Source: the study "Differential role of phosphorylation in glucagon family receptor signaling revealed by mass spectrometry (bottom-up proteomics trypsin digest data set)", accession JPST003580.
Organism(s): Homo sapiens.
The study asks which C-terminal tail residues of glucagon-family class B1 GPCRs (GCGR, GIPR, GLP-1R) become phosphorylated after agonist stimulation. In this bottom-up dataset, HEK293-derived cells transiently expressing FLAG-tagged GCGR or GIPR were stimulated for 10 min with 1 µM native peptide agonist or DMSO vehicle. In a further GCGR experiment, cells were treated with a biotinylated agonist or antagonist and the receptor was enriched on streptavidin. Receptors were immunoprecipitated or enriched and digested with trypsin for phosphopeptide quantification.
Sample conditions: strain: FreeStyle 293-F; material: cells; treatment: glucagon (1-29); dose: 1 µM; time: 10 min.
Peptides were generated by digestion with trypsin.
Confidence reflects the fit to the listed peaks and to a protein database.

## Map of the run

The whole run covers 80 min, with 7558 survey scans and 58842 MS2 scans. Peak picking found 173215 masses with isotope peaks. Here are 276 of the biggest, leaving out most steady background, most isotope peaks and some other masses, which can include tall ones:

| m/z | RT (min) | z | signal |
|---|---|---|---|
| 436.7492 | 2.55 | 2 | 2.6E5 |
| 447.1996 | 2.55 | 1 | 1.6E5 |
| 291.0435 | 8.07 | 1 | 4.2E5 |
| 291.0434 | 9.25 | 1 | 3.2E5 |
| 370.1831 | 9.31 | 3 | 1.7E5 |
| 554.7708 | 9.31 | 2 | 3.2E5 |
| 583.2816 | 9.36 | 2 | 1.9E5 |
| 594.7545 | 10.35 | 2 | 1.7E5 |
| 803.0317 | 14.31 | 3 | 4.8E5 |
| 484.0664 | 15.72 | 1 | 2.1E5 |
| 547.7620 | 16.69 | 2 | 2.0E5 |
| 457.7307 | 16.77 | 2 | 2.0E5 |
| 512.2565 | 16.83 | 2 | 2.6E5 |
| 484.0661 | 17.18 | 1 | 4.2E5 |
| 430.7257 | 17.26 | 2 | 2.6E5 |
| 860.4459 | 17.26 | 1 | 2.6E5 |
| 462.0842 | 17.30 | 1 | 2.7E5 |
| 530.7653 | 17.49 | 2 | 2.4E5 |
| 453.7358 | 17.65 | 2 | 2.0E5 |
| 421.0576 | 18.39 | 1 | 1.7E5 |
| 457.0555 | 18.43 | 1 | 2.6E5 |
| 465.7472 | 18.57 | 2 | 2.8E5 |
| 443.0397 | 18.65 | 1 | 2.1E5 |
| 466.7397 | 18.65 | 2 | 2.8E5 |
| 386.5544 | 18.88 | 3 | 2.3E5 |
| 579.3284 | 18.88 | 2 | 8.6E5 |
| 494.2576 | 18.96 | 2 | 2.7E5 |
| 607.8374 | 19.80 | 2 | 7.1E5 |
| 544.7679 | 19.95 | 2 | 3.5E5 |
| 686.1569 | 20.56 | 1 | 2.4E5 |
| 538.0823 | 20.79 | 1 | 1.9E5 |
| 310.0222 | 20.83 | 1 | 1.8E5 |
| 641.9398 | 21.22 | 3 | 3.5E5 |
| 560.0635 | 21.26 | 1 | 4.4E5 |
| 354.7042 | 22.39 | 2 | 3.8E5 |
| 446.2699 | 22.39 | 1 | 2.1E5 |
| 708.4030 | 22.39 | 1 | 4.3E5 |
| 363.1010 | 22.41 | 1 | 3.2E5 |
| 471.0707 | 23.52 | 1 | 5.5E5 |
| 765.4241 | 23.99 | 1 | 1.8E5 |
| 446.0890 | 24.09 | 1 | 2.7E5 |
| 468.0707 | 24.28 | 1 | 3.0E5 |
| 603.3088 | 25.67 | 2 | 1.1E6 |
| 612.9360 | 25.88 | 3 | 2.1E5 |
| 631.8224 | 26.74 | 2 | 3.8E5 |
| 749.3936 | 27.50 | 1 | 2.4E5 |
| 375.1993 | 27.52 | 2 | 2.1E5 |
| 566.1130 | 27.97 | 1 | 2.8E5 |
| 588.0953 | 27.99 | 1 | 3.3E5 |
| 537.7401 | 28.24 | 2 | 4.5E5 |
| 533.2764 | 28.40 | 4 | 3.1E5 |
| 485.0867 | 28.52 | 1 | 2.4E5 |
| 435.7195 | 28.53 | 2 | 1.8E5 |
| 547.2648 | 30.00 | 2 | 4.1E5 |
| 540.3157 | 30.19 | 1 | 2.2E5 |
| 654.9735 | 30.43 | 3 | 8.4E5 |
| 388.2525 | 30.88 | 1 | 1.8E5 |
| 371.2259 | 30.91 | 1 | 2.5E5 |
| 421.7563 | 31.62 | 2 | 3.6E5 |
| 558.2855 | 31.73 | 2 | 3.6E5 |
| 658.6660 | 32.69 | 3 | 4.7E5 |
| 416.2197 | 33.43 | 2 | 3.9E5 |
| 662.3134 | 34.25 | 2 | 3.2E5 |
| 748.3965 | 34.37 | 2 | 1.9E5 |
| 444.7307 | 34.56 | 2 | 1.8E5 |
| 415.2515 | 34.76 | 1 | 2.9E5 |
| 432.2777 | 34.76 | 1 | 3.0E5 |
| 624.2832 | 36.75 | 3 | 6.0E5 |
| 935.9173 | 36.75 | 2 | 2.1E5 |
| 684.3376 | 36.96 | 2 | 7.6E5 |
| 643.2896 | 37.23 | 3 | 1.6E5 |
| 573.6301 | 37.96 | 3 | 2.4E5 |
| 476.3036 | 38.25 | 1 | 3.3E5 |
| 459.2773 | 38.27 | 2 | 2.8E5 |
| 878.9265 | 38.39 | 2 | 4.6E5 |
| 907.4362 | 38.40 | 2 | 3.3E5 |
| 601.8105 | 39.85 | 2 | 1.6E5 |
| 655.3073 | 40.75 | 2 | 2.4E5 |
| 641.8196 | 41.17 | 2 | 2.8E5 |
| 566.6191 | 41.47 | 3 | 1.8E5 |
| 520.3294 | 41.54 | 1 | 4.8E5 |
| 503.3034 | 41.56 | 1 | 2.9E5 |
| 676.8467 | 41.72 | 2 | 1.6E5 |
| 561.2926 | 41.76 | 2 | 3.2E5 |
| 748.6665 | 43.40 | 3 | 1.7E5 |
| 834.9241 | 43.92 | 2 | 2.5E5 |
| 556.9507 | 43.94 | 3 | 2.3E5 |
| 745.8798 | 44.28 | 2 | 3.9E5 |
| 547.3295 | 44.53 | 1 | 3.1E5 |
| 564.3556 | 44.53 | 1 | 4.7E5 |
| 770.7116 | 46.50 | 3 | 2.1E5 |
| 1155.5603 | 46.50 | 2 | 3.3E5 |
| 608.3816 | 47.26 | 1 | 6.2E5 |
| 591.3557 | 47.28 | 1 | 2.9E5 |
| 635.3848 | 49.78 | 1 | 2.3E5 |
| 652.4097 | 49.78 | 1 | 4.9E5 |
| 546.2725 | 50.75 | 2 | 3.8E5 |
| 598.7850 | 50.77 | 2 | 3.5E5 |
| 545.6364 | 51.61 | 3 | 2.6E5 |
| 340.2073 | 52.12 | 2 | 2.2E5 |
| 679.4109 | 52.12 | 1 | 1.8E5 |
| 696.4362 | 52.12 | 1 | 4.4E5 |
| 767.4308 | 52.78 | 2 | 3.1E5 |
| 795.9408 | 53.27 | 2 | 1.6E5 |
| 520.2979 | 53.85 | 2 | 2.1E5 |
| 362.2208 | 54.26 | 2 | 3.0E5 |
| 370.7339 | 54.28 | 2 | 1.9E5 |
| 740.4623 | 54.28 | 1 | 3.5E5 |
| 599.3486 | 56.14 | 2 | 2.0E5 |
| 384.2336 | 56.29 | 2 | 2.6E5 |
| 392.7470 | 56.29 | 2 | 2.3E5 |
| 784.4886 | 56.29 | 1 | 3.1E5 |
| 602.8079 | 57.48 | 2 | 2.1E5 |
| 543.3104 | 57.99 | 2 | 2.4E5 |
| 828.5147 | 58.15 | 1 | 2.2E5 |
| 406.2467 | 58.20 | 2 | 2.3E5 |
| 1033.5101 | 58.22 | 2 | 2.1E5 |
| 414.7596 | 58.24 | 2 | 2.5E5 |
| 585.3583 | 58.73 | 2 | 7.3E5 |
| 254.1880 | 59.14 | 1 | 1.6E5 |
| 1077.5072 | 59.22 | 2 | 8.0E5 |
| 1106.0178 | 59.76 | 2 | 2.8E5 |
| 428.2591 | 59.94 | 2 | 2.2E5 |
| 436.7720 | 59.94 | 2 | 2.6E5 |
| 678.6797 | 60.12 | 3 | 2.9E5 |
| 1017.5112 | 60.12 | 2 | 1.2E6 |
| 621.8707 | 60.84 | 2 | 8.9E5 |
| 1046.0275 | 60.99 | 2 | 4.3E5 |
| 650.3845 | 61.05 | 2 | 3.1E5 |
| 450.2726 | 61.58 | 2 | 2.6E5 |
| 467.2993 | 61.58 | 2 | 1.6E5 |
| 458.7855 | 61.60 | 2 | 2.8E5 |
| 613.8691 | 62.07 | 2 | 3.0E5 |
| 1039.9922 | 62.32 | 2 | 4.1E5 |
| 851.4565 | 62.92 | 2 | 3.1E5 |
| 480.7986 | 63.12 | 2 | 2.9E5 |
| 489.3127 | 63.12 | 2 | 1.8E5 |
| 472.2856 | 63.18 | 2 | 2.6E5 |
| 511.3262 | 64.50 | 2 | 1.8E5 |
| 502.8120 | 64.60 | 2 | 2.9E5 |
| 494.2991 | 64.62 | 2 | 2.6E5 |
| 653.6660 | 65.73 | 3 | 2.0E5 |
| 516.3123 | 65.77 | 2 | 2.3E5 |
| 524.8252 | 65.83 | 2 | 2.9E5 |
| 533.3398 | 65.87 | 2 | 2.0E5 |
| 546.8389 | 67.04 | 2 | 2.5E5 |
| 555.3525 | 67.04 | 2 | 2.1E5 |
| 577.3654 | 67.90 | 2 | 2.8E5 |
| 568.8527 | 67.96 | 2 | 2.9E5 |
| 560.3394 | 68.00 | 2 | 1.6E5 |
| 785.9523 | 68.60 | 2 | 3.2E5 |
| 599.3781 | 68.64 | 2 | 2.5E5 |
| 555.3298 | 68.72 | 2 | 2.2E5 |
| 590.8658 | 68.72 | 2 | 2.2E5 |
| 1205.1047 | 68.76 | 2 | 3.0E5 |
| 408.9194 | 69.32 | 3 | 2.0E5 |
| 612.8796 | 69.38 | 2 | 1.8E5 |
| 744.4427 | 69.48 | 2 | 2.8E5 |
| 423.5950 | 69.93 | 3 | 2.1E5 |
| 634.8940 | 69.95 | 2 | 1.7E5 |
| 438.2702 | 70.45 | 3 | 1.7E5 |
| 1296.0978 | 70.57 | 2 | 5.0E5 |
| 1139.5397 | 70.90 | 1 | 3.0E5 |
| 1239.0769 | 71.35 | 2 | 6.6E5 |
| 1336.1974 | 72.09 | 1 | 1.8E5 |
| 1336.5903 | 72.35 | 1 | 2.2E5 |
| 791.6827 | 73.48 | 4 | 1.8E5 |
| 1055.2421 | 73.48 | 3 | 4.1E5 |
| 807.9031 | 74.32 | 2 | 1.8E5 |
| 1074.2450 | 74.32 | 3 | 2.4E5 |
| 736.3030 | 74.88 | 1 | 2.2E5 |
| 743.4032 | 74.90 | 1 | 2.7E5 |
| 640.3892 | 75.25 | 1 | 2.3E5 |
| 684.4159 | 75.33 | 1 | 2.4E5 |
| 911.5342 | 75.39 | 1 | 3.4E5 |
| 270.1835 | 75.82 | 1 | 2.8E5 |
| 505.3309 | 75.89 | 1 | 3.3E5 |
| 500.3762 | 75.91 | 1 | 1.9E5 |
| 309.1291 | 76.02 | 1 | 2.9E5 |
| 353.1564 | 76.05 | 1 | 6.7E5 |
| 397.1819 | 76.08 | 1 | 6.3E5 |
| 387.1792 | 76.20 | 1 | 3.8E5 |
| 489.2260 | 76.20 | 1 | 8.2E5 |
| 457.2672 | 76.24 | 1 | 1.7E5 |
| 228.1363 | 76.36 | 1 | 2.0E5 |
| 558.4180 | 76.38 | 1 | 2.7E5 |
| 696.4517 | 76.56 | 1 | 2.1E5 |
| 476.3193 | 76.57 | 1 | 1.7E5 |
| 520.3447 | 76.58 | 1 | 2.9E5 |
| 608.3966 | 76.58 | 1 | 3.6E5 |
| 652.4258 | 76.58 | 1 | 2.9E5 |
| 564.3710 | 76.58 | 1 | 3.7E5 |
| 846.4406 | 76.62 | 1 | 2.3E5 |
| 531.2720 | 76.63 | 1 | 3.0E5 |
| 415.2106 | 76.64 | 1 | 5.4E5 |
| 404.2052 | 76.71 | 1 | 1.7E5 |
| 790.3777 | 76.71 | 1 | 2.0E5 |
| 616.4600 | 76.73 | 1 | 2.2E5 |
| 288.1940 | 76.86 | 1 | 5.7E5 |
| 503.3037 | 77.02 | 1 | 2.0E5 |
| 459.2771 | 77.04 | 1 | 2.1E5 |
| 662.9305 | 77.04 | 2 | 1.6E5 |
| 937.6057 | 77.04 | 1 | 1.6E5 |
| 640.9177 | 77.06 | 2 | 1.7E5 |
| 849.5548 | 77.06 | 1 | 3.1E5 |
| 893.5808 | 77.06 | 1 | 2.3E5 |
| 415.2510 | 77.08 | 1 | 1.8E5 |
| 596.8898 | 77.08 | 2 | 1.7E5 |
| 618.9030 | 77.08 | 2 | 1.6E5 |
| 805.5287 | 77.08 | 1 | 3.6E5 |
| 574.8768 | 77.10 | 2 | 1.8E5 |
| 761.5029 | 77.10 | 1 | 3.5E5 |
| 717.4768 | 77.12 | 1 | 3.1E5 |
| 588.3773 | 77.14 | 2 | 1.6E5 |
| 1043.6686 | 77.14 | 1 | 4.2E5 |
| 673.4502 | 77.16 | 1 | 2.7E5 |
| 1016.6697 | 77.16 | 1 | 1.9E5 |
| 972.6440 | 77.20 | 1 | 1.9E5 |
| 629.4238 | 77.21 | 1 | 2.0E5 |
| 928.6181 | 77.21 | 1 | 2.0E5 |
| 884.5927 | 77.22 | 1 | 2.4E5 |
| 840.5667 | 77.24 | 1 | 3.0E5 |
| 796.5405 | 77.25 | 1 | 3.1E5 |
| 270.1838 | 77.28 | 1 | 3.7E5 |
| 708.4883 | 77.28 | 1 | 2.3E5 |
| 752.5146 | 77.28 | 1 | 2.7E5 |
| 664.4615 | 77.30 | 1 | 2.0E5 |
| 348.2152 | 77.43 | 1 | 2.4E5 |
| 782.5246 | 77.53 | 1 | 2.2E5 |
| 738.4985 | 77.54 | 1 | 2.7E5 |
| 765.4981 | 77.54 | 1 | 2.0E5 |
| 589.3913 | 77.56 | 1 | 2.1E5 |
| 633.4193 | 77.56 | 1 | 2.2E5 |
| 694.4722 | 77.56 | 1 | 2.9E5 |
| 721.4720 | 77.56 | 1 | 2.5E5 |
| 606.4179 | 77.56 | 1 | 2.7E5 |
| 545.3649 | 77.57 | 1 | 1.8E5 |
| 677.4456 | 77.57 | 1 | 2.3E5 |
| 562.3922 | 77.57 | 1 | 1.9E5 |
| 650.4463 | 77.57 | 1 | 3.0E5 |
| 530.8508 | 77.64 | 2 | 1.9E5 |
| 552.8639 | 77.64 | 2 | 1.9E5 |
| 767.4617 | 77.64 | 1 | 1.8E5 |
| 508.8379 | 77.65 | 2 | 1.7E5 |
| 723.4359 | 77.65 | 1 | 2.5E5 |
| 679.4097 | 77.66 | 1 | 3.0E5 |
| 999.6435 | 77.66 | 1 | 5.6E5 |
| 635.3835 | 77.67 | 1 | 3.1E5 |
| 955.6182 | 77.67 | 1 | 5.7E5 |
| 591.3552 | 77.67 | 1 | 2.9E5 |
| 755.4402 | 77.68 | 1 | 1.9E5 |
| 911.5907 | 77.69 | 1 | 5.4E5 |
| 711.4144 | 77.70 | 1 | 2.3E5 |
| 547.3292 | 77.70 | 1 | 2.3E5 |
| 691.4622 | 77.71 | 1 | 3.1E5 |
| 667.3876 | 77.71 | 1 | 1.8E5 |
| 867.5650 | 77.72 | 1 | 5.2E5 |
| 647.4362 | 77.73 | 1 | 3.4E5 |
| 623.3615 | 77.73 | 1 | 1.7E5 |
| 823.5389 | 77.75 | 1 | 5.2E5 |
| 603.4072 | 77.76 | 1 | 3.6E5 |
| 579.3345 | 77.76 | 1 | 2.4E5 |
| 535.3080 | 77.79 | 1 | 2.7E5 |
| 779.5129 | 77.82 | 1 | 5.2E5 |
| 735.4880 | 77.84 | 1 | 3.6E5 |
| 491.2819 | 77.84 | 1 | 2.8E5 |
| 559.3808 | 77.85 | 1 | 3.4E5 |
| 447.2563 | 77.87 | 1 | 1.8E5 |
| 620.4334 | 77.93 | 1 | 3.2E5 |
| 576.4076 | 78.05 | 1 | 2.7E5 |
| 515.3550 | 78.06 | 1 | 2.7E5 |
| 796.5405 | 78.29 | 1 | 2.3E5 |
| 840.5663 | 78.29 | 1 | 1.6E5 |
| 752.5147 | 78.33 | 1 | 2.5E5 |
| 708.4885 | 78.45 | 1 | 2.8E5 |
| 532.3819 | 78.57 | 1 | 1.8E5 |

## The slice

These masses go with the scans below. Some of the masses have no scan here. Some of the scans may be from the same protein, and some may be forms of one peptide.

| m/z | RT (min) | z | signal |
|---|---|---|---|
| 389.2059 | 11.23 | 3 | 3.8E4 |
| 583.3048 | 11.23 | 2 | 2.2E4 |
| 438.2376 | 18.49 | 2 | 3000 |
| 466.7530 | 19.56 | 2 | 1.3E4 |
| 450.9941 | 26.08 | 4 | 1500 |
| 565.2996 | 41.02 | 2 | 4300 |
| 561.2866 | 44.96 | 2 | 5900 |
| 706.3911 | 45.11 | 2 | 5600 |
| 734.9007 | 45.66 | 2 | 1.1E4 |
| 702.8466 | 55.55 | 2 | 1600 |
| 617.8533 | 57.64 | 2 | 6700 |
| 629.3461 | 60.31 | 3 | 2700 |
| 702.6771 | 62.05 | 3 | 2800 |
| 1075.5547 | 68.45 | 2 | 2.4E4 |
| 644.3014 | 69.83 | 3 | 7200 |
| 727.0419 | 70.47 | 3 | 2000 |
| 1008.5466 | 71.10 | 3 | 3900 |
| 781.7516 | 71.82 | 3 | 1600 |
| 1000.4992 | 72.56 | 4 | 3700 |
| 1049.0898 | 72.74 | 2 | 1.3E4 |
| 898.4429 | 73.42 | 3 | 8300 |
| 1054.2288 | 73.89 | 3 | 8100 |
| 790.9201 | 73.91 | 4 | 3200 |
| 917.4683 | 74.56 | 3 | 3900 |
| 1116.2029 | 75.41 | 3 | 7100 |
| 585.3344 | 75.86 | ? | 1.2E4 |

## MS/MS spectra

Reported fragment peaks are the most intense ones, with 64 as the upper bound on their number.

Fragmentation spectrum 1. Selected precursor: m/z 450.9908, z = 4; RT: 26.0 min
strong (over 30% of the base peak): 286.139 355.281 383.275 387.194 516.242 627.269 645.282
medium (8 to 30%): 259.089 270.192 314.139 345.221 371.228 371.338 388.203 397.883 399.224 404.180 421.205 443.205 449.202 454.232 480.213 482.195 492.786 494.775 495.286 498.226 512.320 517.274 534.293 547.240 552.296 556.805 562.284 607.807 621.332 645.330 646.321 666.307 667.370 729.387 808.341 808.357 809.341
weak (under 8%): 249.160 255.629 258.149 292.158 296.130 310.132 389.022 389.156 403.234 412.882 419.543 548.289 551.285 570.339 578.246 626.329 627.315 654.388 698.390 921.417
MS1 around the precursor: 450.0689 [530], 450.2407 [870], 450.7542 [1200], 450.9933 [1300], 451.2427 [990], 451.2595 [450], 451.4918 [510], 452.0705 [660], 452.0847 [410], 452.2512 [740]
Explained peaks: 270.192 b2 | 355.281 a3 | 383.275 b3 | 494.775 y8²⁺ | 495.286 b4-NH3 | 512.320 b4 | 552.296 y9²⁺ | 607.807 y10-H2O²⁺ | 645.330 y11²⁺ | 667.370 y5 | 698.390 b6
Assignment: RLLEGEDAHLTQYKK
Certainty: very likely, 90%

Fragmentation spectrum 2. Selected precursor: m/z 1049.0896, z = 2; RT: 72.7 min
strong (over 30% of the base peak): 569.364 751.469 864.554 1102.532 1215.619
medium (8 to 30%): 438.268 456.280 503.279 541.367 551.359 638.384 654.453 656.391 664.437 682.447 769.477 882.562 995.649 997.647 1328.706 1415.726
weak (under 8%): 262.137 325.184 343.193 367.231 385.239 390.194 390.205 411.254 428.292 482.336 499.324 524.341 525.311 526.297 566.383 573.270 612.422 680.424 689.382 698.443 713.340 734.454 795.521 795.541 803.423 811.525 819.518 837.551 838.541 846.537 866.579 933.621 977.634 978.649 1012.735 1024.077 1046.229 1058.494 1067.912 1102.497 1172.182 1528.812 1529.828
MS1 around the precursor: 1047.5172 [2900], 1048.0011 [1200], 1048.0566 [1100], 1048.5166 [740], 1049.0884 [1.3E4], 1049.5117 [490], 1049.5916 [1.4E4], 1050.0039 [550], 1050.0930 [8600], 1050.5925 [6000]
Explained peaks: 262.137 y2 | 343.193 internal SALA | 367.231 b4-H2O | 385.239 b4 | 390.194 y3 | 438.268 b5-H2O | 456.280 b5 | 503.279 y4 | 541.367 a6 | 551.359 b6-H2O | 569.364 b6 | 654.453 a7 | 664.437 b7-H2O | 682.447 b7 | 689.382 y6 | 751.469 b8-H2O | 769.477 b8 | 803.423 y7 | 864.554 b9-H2O | 882.562 b9 | 977.634 b10-H2O | 995.649 b10 | 1102.532 y10 | 1215.619 y11 | 1328.706 y12 | 1415.726 y13 | 1528.812 y14 | 1529.828 y14 M+1
Assignment: LSALALLSLLPSDNSVIQDK
Certainty: near certain, 99%

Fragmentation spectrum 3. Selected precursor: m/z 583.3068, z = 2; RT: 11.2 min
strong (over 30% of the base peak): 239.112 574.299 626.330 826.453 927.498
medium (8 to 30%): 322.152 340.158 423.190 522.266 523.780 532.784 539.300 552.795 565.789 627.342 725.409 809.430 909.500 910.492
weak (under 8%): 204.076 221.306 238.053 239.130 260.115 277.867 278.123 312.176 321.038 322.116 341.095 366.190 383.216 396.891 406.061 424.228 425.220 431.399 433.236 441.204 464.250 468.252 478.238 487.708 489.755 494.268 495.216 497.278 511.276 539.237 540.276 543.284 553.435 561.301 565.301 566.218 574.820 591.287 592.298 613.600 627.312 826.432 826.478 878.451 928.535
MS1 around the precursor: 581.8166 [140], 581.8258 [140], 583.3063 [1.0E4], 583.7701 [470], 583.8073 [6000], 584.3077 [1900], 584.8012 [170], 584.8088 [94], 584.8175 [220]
Explained peaks: 312.176 y2 | 366.190 y3-NH3 | 383.216 y3 | 441.204 b4 | 574.299 p-H2O²⁺ | 725.409 y5
Assignment: QPQSWRAHR
Certainty: long shot, 35%

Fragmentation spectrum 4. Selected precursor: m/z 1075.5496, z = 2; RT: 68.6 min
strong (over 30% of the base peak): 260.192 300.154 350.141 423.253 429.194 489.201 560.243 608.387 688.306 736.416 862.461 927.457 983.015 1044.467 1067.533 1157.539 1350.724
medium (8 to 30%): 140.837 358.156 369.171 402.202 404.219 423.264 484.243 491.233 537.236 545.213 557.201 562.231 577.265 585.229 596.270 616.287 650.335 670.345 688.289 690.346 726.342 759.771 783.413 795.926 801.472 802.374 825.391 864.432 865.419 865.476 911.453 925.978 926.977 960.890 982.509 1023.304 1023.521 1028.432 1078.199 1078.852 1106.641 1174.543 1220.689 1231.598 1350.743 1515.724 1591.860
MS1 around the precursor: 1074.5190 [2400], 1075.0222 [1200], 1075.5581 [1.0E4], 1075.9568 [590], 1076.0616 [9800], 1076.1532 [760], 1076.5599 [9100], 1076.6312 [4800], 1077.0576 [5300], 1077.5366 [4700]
Explained peaks: 260.192 y2 | 300.154 b3 | 358.156 internal DLE | 423.264 y3 | 429.194 b4 | 489.201 internal DLEM | 560.243 b5 | 688.289 b6 | 736.416 y6 | 795.926 y13²⁺ | 864.432 b15²⁺ | 865.476 y7 | 925.978 y15²⁺ | 982.509 y16²⁺ | 983.015 y16²⁺ M+1 | 1044.467 b9 | 1106.641 y9 | 1157.539 b10 | 1220.689 y10
Assignment: ADLEMQIENLKEELAYLK
Certainty: near certain, 99%

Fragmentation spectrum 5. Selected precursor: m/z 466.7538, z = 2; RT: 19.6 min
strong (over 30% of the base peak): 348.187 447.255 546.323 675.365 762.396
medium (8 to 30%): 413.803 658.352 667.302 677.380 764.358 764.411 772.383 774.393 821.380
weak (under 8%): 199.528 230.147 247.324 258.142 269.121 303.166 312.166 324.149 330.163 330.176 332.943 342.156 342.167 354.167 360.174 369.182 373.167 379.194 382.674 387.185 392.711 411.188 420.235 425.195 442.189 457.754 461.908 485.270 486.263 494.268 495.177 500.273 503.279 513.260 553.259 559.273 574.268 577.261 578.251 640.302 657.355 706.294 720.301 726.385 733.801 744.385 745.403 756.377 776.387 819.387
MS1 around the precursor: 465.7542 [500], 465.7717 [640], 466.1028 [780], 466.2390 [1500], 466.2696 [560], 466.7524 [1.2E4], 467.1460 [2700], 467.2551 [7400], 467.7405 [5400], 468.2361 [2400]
Explained peaks: 230.147 a2 | 258.142 b2 | 330.176 y4-H2O | 348.187 y4 | 387.185 b3 | 447.255 y5 | 457.754 p-H2O²⁺ | 546.323 y6 | 657.355 y7-H2O | 675.365 y7 | 744.385 y8-H2O | 762.396 y8
Assignment: (+57.02)-LSEVVGSGK
Certainty: likely, 80%

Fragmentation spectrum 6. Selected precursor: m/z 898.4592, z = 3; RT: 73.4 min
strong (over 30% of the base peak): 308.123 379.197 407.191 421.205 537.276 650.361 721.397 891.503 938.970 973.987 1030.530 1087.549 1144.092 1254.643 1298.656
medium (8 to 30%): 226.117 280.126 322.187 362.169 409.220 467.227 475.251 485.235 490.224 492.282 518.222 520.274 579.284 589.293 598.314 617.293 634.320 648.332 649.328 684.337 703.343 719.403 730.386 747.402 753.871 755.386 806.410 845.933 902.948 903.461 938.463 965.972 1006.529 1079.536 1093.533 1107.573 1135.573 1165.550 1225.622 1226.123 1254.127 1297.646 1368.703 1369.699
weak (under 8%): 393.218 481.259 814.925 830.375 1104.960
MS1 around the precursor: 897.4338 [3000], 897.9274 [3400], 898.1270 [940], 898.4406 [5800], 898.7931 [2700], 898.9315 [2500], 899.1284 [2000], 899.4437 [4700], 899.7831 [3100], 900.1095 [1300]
Explained peaks: 226.117 b3-H2O | 308.123 internal SGY | 322.187 y2 | 379.197 a4 | 407.191 b4 | 409.220 y3 | 421.205 internal SGYL | 492.282 a5 | 520.274 b5 | 537.276 y5 | 617.293 b6-NH3 | 634.320 b6 | 650.361 y6 | 719.403 a7 | 721.397 y7 | 747.402 b7 | 891.503 y9 | 902.948 y17²⁺ | 938.463 y18²⁺ | 938.970 y18²⁺ M+1 | 973.987 y19²⁺ | 1006.529 y10 | 1030.530 y20²⁺ | 1087.549 y21²⁺ | 1107.573 y11 | 1135.573 y22-NH3²⁺ | 1144.092 y22²⁺ | 1225.622 y23²⁺ | 1226.123 y23²⁺ M+1 | 1254.127 y24²⁺ | 1254.643 y12 | 1297.646 y25²⁺
Assignment: VSGYLNLAADLAHNFTDGLAIGASFR
Certainty: near certain, 99%

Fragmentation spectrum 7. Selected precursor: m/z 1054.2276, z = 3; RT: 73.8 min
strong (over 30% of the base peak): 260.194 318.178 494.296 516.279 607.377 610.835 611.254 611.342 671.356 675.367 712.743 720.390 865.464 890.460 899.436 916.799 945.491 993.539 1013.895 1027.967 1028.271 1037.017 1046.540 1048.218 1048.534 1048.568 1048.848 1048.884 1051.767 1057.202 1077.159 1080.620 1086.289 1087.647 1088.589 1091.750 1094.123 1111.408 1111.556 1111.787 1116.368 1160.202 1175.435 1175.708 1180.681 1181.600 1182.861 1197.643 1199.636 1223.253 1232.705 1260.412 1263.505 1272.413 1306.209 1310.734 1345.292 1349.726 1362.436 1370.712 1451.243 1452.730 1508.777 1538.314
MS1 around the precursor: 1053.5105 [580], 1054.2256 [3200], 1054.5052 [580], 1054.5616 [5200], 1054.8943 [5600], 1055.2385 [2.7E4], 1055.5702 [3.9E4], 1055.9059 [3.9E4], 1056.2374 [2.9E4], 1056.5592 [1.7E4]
Against scan 4, the neutral mass is about 1010.58 Da heavier. The peaks in common include that scan's y2 and y7. Moved by the same mass: scan 4's b3 to 1310.734 (b12 here).
Explained peaks: 260.194 y2 | 494.296 y4 | 607.377 y5 | 671.356 b6 | 675.367 y11²⁺ | 720.390 b13²⁺ | 865.464 y7 | 1048.218 p-H2O³⁺ | 1197.643 b11 | 1310.734 b12 | 1349.726 y11 | 1451.243 b25²⁺
Assignment: VLDELTLARADLEMQIENLKEELAYLK
Certainty: very likely, 90%

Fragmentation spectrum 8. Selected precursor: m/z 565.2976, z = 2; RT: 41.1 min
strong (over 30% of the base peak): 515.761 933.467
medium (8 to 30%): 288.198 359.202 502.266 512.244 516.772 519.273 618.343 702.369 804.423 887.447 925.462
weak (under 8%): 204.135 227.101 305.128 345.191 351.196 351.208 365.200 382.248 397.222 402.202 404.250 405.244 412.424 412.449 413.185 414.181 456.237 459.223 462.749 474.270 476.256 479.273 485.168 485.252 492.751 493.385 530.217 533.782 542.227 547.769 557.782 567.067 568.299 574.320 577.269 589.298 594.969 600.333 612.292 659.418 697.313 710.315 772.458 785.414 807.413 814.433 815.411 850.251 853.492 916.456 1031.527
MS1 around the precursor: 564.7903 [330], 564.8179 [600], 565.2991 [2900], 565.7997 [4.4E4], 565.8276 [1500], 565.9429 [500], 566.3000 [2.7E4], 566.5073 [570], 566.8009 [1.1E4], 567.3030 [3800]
Explained peaks: none
Assignment: unidentified

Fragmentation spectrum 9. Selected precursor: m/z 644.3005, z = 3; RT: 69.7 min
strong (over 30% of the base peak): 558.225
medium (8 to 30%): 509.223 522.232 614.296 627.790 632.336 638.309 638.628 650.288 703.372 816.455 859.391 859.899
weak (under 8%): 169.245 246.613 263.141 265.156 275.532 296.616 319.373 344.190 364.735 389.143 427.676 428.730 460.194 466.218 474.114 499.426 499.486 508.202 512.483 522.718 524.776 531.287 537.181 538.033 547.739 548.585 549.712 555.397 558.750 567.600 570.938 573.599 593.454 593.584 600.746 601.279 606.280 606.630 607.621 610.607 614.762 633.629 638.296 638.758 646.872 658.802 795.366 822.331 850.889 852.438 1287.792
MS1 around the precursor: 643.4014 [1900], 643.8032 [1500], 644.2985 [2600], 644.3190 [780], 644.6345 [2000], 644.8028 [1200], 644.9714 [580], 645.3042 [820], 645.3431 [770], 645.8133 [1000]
Explained peaks: 531.287 y4 | 558.750 y9²⁺ | 606.280 y10-H2O²⁺ | 632.336 y5 | 638.296 p-H2O³⁺ | 638.628 p-NH3³⁺ | 650.288 y11-NH3²⁺ | 658.802 y11²⁺ | 703.372 y6 | 795.366 y13²⁺ | 816.455 y7 | 850.889 y14-NH3²⁺ | 859.391 y14²⁺ | 859.899 y14²⁺ M+1
Assignment: NVQIC(+57.02)SIFDIATELNR with a calcium ion in place of two protons (+37.947 Da) (unlocalised)
Certainty: very likely, 90%

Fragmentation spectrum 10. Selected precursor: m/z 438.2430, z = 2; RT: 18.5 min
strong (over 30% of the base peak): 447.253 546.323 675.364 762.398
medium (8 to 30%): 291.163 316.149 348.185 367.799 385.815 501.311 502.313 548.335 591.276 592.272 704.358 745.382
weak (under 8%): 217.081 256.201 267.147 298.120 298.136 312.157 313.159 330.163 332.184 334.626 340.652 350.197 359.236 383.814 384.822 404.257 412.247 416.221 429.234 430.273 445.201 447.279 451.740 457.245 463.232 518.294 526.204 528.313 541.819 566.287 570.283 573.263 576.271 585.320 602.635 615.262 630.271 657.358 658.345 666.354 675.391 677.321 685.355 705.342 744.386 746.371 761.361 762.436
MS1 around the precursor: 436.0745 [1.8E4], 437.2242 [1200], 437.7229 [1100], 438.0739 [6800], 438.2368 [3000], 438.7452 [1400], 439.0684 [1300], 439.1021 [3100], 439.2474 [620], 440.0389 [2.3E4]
Explained peaks: 217.081 internal SE | 291.163 y3 | 298.136 internal SEV-H2O | 312.157 b3-H2O | 316.149 internal SEV | 330.163 b3 | 348.185 y4 | 429.234 b4 | 447.253 y5 | 528.313 y6-H2O | 546.323 y6 | 585.320 b6 | 657.358 y7-H2O | 658.345 y7-NH3 | 675.364 y7 | 744.386 y8-H2O | 745.382 y8-NH3 | 762.398 y8
Assignment: LSEVVGSGK
Certainty: near certain, 99%

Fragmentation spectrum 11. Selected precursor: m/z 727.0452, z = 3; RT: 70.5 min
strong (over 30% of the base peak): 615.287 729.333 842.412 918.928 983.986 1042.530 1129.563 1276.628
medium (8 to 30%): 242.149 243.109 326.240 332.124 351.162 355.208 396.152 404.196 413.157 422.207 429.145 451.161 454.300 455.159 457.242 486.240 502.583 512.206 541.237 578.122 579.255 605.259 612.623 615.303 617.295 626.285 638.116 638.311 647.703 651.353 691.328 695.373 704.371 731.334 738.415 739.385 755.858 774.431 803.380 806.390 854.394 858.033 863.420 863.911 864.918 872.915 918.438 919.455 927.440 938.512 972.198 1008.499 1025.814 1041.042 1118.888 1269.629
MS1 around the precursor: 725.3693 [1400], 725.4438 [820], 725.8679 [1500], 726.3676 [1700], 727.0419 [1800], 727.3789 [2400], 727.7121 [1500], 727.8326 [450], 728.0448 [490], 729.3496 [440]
Explained peaks: 242.149 internal LQ | 243.109 internal QN | 326.240 b3 | 332.124 internal EMA | 355.208 y3 | 454.300 b4 | 486.240 y4 | 615.287 y5 | 729.333 y6 | 738.415 b7-H2O | 739.385 b7-NH3 | 755.858 y13²⁺ | 806.390 y14²⁺ | 842.412 y7 | 854.394 y15-H2O²⁺ | 863.420 y15²⁺ | 918.438 y16-H2O²⁺ | 918.928 y16-NH3²⁺ | 927.440 y16²⁺ | 983.986 y17²⁺ | 1008.499 b18-NH3²⁺ | 1042.530 y9 | 1129.563 y10 | 1276.628 y11
Assignment: VLLQNTSFFSSLLNEMAHK
Certainty: near certain, 99%

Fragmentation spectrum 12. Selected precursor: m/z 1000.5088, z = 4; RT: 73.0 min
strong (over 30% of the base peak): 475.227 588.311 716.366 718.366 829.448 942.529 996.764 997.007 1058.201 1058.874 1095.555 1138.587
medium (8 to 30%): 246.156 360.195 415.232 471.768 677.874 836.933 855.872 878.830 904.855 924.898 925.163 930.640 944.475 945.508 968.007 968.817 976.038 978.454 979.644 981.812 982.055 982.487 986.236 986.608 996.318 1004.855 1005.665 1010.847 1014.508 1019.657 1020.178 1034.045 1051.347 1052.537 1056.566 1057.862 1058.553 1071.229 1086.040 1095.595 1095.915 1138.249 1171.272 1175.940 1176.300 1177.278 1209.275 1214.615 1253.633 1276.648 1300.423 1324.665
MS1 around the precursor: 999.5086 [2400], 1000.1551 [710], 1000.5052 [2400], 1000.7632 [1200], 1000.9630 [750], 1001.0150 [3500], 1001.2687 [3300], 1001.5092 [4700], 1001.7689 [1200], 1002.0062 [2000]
Explained peaks: 246.156 y2 | 360.195 y3 | 415.232 y7²⁺ | 471.768 y8²⁺ | 475.227 y4 | 588.311 y5 | 677.874 y12²⁺ | 716.366 y6 | 829.448 y7 | 942.529 y8 | 1014.508 b16-NH3²⁺
Assignment: DYSQYYRTIEELQNKILTATVDNANILLQIDNAR
Certainty: toss-up, 60%

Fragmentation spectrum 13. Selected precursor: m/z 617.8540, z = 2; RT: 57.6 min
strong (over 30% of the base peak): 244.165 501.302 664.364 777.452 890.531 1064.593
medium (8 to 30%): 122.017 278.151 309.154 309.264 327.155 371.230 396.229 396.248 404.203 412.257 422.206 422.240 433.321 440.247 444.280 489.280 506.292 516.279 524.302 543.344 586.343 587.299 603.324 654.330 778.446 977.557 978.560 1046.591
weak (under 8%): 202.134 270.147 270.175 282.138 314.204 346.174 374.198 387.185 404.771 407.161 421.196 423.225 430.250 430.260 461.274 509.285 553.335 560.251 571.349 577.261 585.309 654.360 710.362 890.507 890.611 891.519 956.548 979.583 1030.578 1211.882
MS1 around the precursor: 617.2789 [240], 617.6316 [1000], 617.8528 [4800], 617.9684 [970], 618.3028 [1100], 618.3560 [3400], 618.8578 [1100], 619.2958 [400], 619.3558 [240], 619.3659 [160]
Explained peaks: 244.165 y2 | 314.204 internal SLL | 440.247 b5-H2O | 444.280 y4 | 489.280 y9²⁺ | 501.302 y5 | 553.335 b6-H2O | 664.364 y6 | 777.452 y7 | 890.531 y8 | 977.557 y9 | 978.560 y9 M+1 | 1046.591 y10-H2O | 1064.593 y10
Assignment: GLSSLLYGSIPK
Certainty: near certain, 99%

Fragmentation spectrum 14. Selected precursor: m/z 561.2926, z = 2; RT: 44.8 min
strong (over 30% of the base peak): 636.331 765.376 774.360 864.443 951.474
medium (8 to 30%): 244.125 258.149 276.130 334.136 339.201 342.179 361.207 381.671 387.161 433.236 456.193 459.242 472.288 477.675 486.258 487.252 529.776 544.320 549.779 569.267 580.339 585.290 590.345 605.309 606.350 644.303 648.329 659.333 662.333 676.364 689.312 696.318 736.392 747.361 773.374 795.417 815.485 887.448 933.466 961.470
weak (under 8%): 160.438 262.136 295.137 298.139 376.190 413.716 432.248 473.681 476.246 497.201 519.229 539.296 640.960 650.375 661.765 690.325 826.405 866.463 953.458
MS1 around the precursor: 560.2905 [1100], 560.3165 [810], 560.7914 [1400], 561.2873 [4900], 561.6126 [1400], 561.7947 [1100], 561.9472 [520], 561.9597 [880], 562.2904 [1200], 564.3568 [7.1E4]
Explained peaks: 244.125 y2-H2O | 258.149 b2 | 262.136 y2 | 339.201 b3-H2O | 361.207 y3 | 432.248 y4 | 476.246 y9²⁺ | 486.258 b4 | 636.331 y6 | 747.361 y7-H2O | 765.376 y7 | 864.443 y8 | 933.466 y9-H2O | 951.474 y9
Assignment: (+57.02)-LSVEGFAVDK
Certainty: very likely, 85%

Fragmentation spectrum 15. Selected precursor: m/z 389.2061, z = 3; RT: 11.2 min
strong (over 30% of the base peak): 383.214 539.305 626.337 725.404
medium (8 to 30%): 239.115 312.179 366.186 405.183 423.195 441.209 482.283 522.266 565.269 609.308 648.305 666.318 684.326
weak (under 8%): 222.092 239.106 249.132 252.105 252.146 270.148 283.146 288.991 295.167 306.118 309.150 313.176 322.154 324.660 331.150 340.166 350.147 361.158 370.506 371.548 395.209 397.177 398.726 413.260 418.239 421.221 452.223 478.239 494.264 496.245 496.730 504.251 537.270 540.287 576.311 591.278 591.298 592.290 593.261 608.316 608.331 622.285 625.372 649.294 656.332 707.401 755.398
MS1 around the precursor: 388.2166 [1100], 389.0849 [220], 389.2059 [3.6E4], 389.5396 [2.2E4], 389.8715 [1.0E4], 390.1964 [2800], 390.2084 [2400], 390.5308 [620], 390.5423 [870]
Explained peaks: 312.179 y2 | 366.186 y3-NH3 | 383.214 y3 | 423.195 b4-H2O | 441.209 b4 | 496.245 b8²⁺ | 725.404 y5
Assignment: QPQSWRAHR
Certainty: toss-up, 60%

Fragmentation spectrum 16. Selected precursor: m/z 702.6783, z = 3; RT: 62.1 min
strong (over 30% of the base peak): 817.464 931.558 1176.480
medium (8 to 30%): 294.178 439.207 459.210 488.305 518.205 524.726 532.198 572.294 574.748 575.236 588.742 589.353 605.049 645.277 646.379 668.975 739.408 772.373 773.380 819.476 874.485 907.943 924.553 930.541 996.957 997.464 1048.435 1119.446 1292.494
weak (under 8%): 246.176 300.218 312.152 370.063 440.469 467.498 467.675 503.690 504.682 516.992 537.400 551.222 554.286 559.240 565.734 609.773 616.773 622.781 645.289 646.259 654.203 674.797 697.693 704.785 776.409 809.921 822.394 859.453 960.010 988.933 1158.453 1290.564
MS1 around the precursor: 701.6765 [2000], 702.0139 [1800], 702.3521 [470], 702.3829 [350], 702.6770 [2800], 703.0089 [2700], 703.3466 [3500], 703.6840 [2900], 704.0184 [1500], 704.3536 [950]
Explained peaks: 439.207 internal PHFG | 459.210 internal DLTE | 488.305 y4 | 588.742 b9²⁺ | 589.353 y5 | 645.289 b10²⁺ | 772.373 b6 | 817.464 y7 | 930.541 y8 | 1158.453 b9-H2O | 1176.480 b9
Assignment: (+57.02)-IPHFGYC(+57.02)DEIDLTELVK
Certainty: long shot, 25%
Not ruled out: IPH(+57.02)FGYC(+57.02)DEIDLTELVK (long shot, 15%)
Positional isomers that this scan does not fully resolve.

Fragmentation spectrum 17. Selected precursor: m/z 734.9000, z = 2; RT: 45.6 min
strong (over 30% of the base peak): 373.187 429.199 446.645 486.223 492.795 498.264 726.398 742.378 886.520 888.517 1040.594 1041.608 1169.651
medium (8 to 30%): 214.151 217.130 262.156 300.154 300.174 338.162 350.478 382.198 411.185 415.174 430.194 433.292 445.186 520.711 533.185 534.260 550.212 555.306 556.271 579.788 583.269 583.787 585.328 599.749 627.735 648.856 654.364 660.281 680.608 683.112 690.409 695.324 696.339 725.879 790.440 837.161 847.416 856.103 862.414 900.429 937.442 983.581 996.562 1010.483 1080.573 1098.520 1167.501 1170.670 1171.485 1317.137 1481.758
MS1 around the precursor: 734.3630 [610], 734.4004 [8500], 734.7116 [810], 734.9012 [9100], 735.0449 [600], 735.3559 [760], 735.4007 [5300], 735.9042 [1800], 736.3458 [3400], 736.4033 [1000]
Explained peaks: 300.154 b2 | 411.185 b3-H2O | 429.199 b3 | 486.223 b4 | 583.269 b5 | 585.328 y11²⁺ | 690.409 y6 | 726.398 p-NH3²⁺ | 862.414 b8-H2O | 886.520 y8 | 983.581 y9 | 1040.594 y10 | 1080.573 b10 | 1169.651 y11
Assignment: (+57.02)-LEEGPPVTTVLTR
Certainty: likely, 65%
Not ruled out: LE(+57.02)EGPPVTTVLTR (long shot, 5%)
Positional isomers that this scan does not fully resolve.

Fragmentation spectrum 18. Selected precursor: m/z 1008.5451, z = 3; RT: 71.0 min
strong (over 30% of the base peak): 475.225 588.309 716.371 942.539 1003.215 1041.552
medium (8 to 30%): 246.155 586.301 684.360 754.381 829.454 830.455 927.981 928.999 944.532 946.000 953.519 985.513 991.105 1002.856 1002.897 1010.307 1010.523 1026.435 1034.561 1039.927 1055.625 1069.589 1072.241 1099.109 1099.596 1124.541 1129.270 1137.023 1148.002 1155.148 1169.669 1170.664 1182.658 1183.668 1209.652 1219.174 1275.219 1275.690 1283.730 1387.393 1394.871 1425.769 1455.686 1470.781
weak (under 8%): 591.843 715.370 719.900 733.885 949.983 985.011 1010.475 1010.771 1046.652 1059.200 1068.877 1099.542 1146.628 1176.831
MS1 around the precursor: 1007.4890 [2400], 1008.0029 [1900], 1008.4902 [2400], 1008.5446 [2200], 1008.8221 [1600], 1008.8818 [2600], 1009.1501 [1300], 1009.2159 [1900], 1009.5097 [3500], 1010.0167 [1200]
Explained peaks: 246.155 y2 | 475.225 y4 | 586.301 b5 | 588.309 y5 | 591.843 b10²⁺ | 716.371 y6 | 719.900 b13-NH3²⁺ | 829.454 y7 | 927.981 b17²⁺ | 942.539 y8 | 985.011 b18²⁺ | 1002.856 p-NH3³⁺ | 1034.561 y19²⁺ | 1041.552 b19²⁺ | 1055.625 y9 | 1069.589 b9 | 1146.628 y21-H2O²⁺ | 1169.669 y10 | 1182.658 b10 | 1183.668 b10 M+1 | 1209.652 b22-H2O²⁺ | 1275.219 b23²⁺ | 1283.730 b11
Assignment: TIEELQNKILTATVDNANILLQIDNAR
Certainty: near certain, 99%

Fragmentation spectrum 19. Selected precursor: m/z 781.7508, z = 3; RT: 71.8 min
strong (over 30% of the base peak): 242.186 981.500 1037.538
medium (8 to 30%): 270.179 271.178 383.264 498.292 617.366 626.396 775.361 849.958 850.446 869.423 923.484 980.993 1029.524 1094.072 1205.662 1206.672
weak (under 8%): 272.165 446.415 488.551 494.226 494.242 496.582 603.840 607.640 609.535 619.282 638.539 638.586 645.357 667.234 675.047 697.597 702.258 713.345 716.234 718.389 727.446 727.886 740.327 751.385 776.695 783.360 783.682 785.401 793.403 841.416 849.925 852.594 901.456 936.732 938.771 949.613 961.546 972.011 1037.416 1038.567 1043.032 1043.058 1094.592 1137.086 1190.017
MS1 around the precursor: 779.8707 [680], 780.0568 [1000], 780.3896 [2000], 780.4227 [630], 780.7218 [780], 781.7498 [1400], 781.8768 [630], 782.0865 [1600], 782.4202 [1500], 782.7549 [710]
Explained peaks: 242.186 a2 | 270.179 b2 | 383.264 b3 | 498.292 b4 | 617.366 a5 | 626.396 y5 | 645.357 b5 | 727.446 y6 | 793.403 y13²⁺ | 849.958 y14²⁺ | 923.484 y15²⁺ | 961.546 y8 | 980.993 y16²⁺ | 981.500 y16²⁺ M+1 | 1037.538 y17²⁺ | 1094.072 y18²⁺ | 1205.662 y10 | 1206.672 y10 M+1
Assignment: (+57.02)-VLLDFLDQHPFSFTPLIQR
Certainty: very likely, 85%

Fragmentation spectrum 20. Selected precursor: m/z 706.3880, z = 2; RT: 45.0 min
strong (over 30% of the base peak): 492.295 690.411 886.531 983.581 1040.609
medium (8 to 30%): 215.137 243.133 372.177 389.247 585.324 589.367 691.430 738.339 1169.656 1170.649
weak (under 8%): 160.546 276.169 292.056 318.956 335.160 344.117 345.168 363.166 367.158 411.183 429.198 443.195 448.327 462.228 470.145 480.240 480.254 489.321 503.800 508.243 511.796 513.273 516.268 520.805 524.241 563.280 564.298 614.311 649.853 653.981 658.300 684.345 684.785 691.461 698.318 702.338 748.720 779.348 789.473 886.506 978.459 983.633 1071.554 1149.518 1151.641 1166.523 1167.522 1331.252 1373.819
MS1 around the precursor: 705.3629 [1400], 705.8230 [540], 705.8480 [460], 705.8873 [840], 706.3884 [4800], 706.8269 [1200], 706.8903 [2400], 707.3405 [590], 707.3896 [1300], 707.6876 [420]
Explained peaks: 215.137 a2 | 243.133 b2 | 276.169 y2 | 372.177 b3 | 389.247 y3 | 411.183 b4-H2O | 429.198 b4 | 492.295 y9²⁺ | 508.243 b5-H2O | 511.796 y10-H2O²⁺ | 520.805 y10²⁺ | 585.324 y11²⁺ | 589.367 y5 | 649.853 y12²⁺ | 690.411 y6 | 789.473 y7 | 886.531 y8 | 983.581 y9 | 1040.609 y10 | 1151.641 y11-H2O | 1169.656 y11 | 1170.649 y11 M+1
Assignment: LEEGPPVTTVLTR
Certainty: near certain, 99%

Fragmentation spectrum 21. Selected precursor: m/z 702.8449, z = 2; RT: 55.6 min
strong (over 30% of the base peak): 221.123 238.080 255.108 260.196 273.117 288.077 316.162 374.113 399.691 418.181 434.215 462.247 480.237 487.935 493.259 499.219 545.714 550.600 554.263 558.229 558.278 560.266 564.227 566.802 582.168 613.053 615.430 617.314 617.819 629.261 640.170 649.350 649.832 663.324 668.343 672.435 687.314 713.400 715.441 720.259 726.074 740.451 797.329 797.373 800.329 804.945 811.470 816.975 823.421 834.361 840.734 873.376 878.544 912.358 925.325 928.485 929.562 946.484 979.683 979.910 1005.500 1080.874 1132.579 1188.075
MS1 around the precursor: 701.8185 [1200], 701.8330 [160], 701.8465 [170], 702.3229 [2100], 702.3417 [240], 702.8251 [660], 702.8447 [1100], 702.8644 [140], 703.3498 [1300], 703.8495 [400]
Explained peaks: none
Assignment: unassigned

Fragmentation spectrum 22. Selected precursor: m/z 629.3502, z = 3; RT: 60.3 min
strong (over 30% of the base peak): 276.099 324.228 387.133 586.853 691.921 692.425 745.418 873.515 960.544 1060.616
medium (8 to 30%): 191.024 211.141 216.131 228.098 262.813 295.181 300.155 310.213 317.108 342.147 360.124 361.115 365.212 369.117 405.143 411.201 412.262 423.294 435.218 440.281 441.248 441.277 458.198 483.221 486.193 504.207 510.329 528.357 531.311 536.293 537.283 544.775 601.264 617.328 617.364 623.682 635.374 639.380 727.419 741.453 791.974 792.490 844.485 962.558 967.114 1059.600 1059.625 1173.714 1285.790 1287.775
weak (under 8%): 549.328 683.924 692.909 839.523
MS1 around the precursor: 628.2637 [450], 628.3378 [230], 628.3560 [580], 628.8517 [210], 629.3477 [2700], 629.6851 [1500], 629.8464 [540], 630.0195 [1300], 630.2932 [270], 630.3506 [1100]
Explained peaks: 211.141 internal PI | 216.131 internal SK | 276.099 a2 | 310.213 internal VPI | 324.228 internal PIL | 387.133 b3-H2O | 405.143 b3 | 423.294 internal VPIL | 435.218 y4-NH3 | 441.248 internal PPVF | 486.193 b4-H2O | 504.207 b4 | 510.329 internal PILVS | 586.853 y11²⁺ | 601.264 b5 | 623.682 p-NH3³⁺ | 691.921 y13²⁺ | 692.425 y13²⁺ M+1 | 727.419 y7-H2O | 741.453 y14²⁺ | 745.418 y7 | 791.974 y15²⁺ | 873.515 y8 | 960.544 y9 | 1059.625 y10 | 1285.790 y12
Assignment: (+57.02)-DMTVPILVSKPPVFTGK
Certainty: likely, 65%
Not ruled out: DM(+57.02)TVPILVSKPPVFTGK (long shot, 5%); D(+57.02)MTVPILVSKPPVFTGK (long shot, 5%)
Positional isomers that this scan does not fully resolve.

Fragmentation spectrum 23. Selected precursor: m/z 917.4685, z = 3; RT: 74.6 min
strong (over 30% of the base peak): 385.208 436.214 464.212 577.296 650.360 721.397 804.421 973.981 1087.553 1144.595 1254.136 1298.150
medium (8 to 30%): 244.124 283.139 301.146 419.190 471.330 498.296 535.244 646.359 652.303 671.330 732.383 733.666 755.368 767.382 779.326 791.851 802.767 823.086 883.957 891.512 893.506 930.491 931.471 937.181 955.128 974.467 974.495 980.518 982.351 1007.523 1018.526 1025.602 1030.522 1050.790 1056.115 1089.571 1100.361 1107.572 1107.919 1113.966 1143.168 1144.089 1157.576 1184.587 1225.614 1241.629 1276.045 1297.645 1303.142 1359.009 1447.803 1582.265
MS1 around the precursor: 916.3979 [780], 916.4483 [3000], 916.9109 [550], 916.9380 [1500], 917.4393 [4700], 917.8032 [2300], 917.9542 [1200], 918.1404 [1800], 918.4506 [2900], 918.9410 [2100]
Explained peaks: 283.139 b3-H2O | 301.146 b3 | 436.214 a4 | 464.212 b4 | 577.296 b5 | 650.360 y6 | 721.397 y7 | 804.421 b7 | 891.512 y9 | 973.981 y19²⁺ | 1030.522 y20²⁺ | 1087.553 y21²⁺ | 1089.571 y11-H2O | 1107.572 y11 | 1144.089 y22²⁺ | 1144.595 y22²⁺ M+1 | 1157.576 b11-NH3 | 1225.614 y23²⁺ | 1254.136 y24²⁺ | 1297.645 y25²⁺
Assignment: (+57.02)-VSGYLNLAADLAHNFTDGLAIGASFR
Certainty: toss-up, 40%

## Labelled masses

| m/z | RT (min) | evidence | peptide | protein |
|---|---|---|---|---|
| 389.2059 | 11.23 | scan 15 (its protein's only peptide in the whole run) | QPQSWRAHR (uncertain) | ILDR1, if the peptide is right (rests on one peptide) |
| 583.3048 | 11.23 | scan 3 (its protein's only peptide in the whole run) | QPQSWRAHR (only a guess) | ILDR1, if the peptide is right (rests on one peptide) |
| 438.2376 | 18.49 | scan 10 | LSEVVGSGK | DBT |
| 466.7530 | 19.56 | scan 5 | (+57.02)-LSEVVGSGK (uncertain) | DBT, if the peptide is right |
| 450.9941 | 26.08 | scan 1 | RLLEGEDAHLTQYKK | KRT17 (or a close relative), a contaminant |
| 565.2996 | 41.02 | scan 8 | no label | - |
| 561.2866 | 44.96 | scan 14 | (+57.02)-LSVEGFAVDK | NPEPPS |
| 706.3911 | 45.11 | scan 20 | LEEGPPVTTVLTR | PDHA1 (or a close relative) |
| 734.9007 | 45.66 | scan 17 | (+57.02)-LEEGPPVTTVLTR (uncertain) | PDHA1 (or a close relative), if the peptide is right |
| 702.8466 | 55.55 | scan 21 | no label | - |
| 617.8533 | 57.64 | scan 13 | GLSSLLYGSIPK | SLC25A1 |
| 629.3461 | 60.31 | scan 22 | (+57.02)-DMTVPILVSKPPVFTGK (uncertain) | DBT, if the peptide is right |
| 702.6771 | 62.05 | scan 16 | (+57.02)-IPHFGYC(+57.02)DEIDLTELVK (only a guess) | DBT, if the peptide is right |
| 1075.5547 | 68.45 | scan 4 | ADLEMQIENLKEELAYLK | KRT17 (or a close relative), a contaminant |
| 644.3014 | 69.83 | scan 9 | NVQIC(+57.02)SIFDIATELNR with a calcium ion in place of two protons (+37.947 Da); the site is not settled | DBT |
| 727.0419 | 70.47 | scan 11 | VLLQNTSFFSSLLNEMAHK | IPO11 |
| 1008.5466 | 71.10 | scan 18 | TIEELQNKILTATVDNANILLQIDNAR | KRT17 (or a close relative), a contaminant |
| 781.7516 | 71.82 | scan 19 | (+57.02)-VLLDFLDQHPFSFTPLIQR | IPO11 |
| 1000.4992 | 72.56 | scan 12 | DYSQYYRTIEELQNKILTATVDNANILLQIDNAR (uncertain) | KRT17 (or a close relative), a contaminant, if the peptide is right |
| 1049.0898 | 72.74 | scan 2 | LSALALLSLLPSDNSVIQDK | IPO11 |
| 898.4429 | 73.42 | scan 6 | VSGYLNLAADLAHNFTDGLAIGASFR | SLC39A7 |
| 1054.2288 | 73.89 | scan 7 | VLDELTLARADLEMQIENLKEELAYLK | KRT17 (or a close relative), a contaminant |
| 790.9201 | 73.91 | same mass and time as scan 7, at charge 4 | VLDELTLARADLEMQIENLKEELAYLK | KRT17 (or a close relative), a contaminant |
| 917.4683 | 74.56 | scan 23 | (+57.02)-VSGYLNLAADLAHNFTDGLAIGASFR (only a guess) | SLC39A7, if the peptide is right |
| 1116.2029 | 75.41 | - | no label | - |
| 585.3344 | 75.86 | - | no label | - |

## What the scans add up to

- Scans 1, 4, 7 and 18: 4 peptides of Keratin, type I cytoskeletal 17 (KRT17, Q04695), a common contaminant. These scans cover residues 137-163, 193-219 and 386-400 of its 432 residues. Scan 12 may belong here too.
- Scans 2, 11 and 19: 3 peptides of Importin-11 (IPO11, Q9UI26). These scans cover residues 276-294, 798-816 and 847-866 of its 975 residues.
- Scans 9 and 10: 2 peptides of Lipoamide acyltransferase component of branched-chain alpha-keto acid dehydrogenase complex, mitochondrial (DBT, P11182). These scans cover residues 188-196 and 361-376 of its 482 residues. Scans 5, 16 and 22 may belong here too.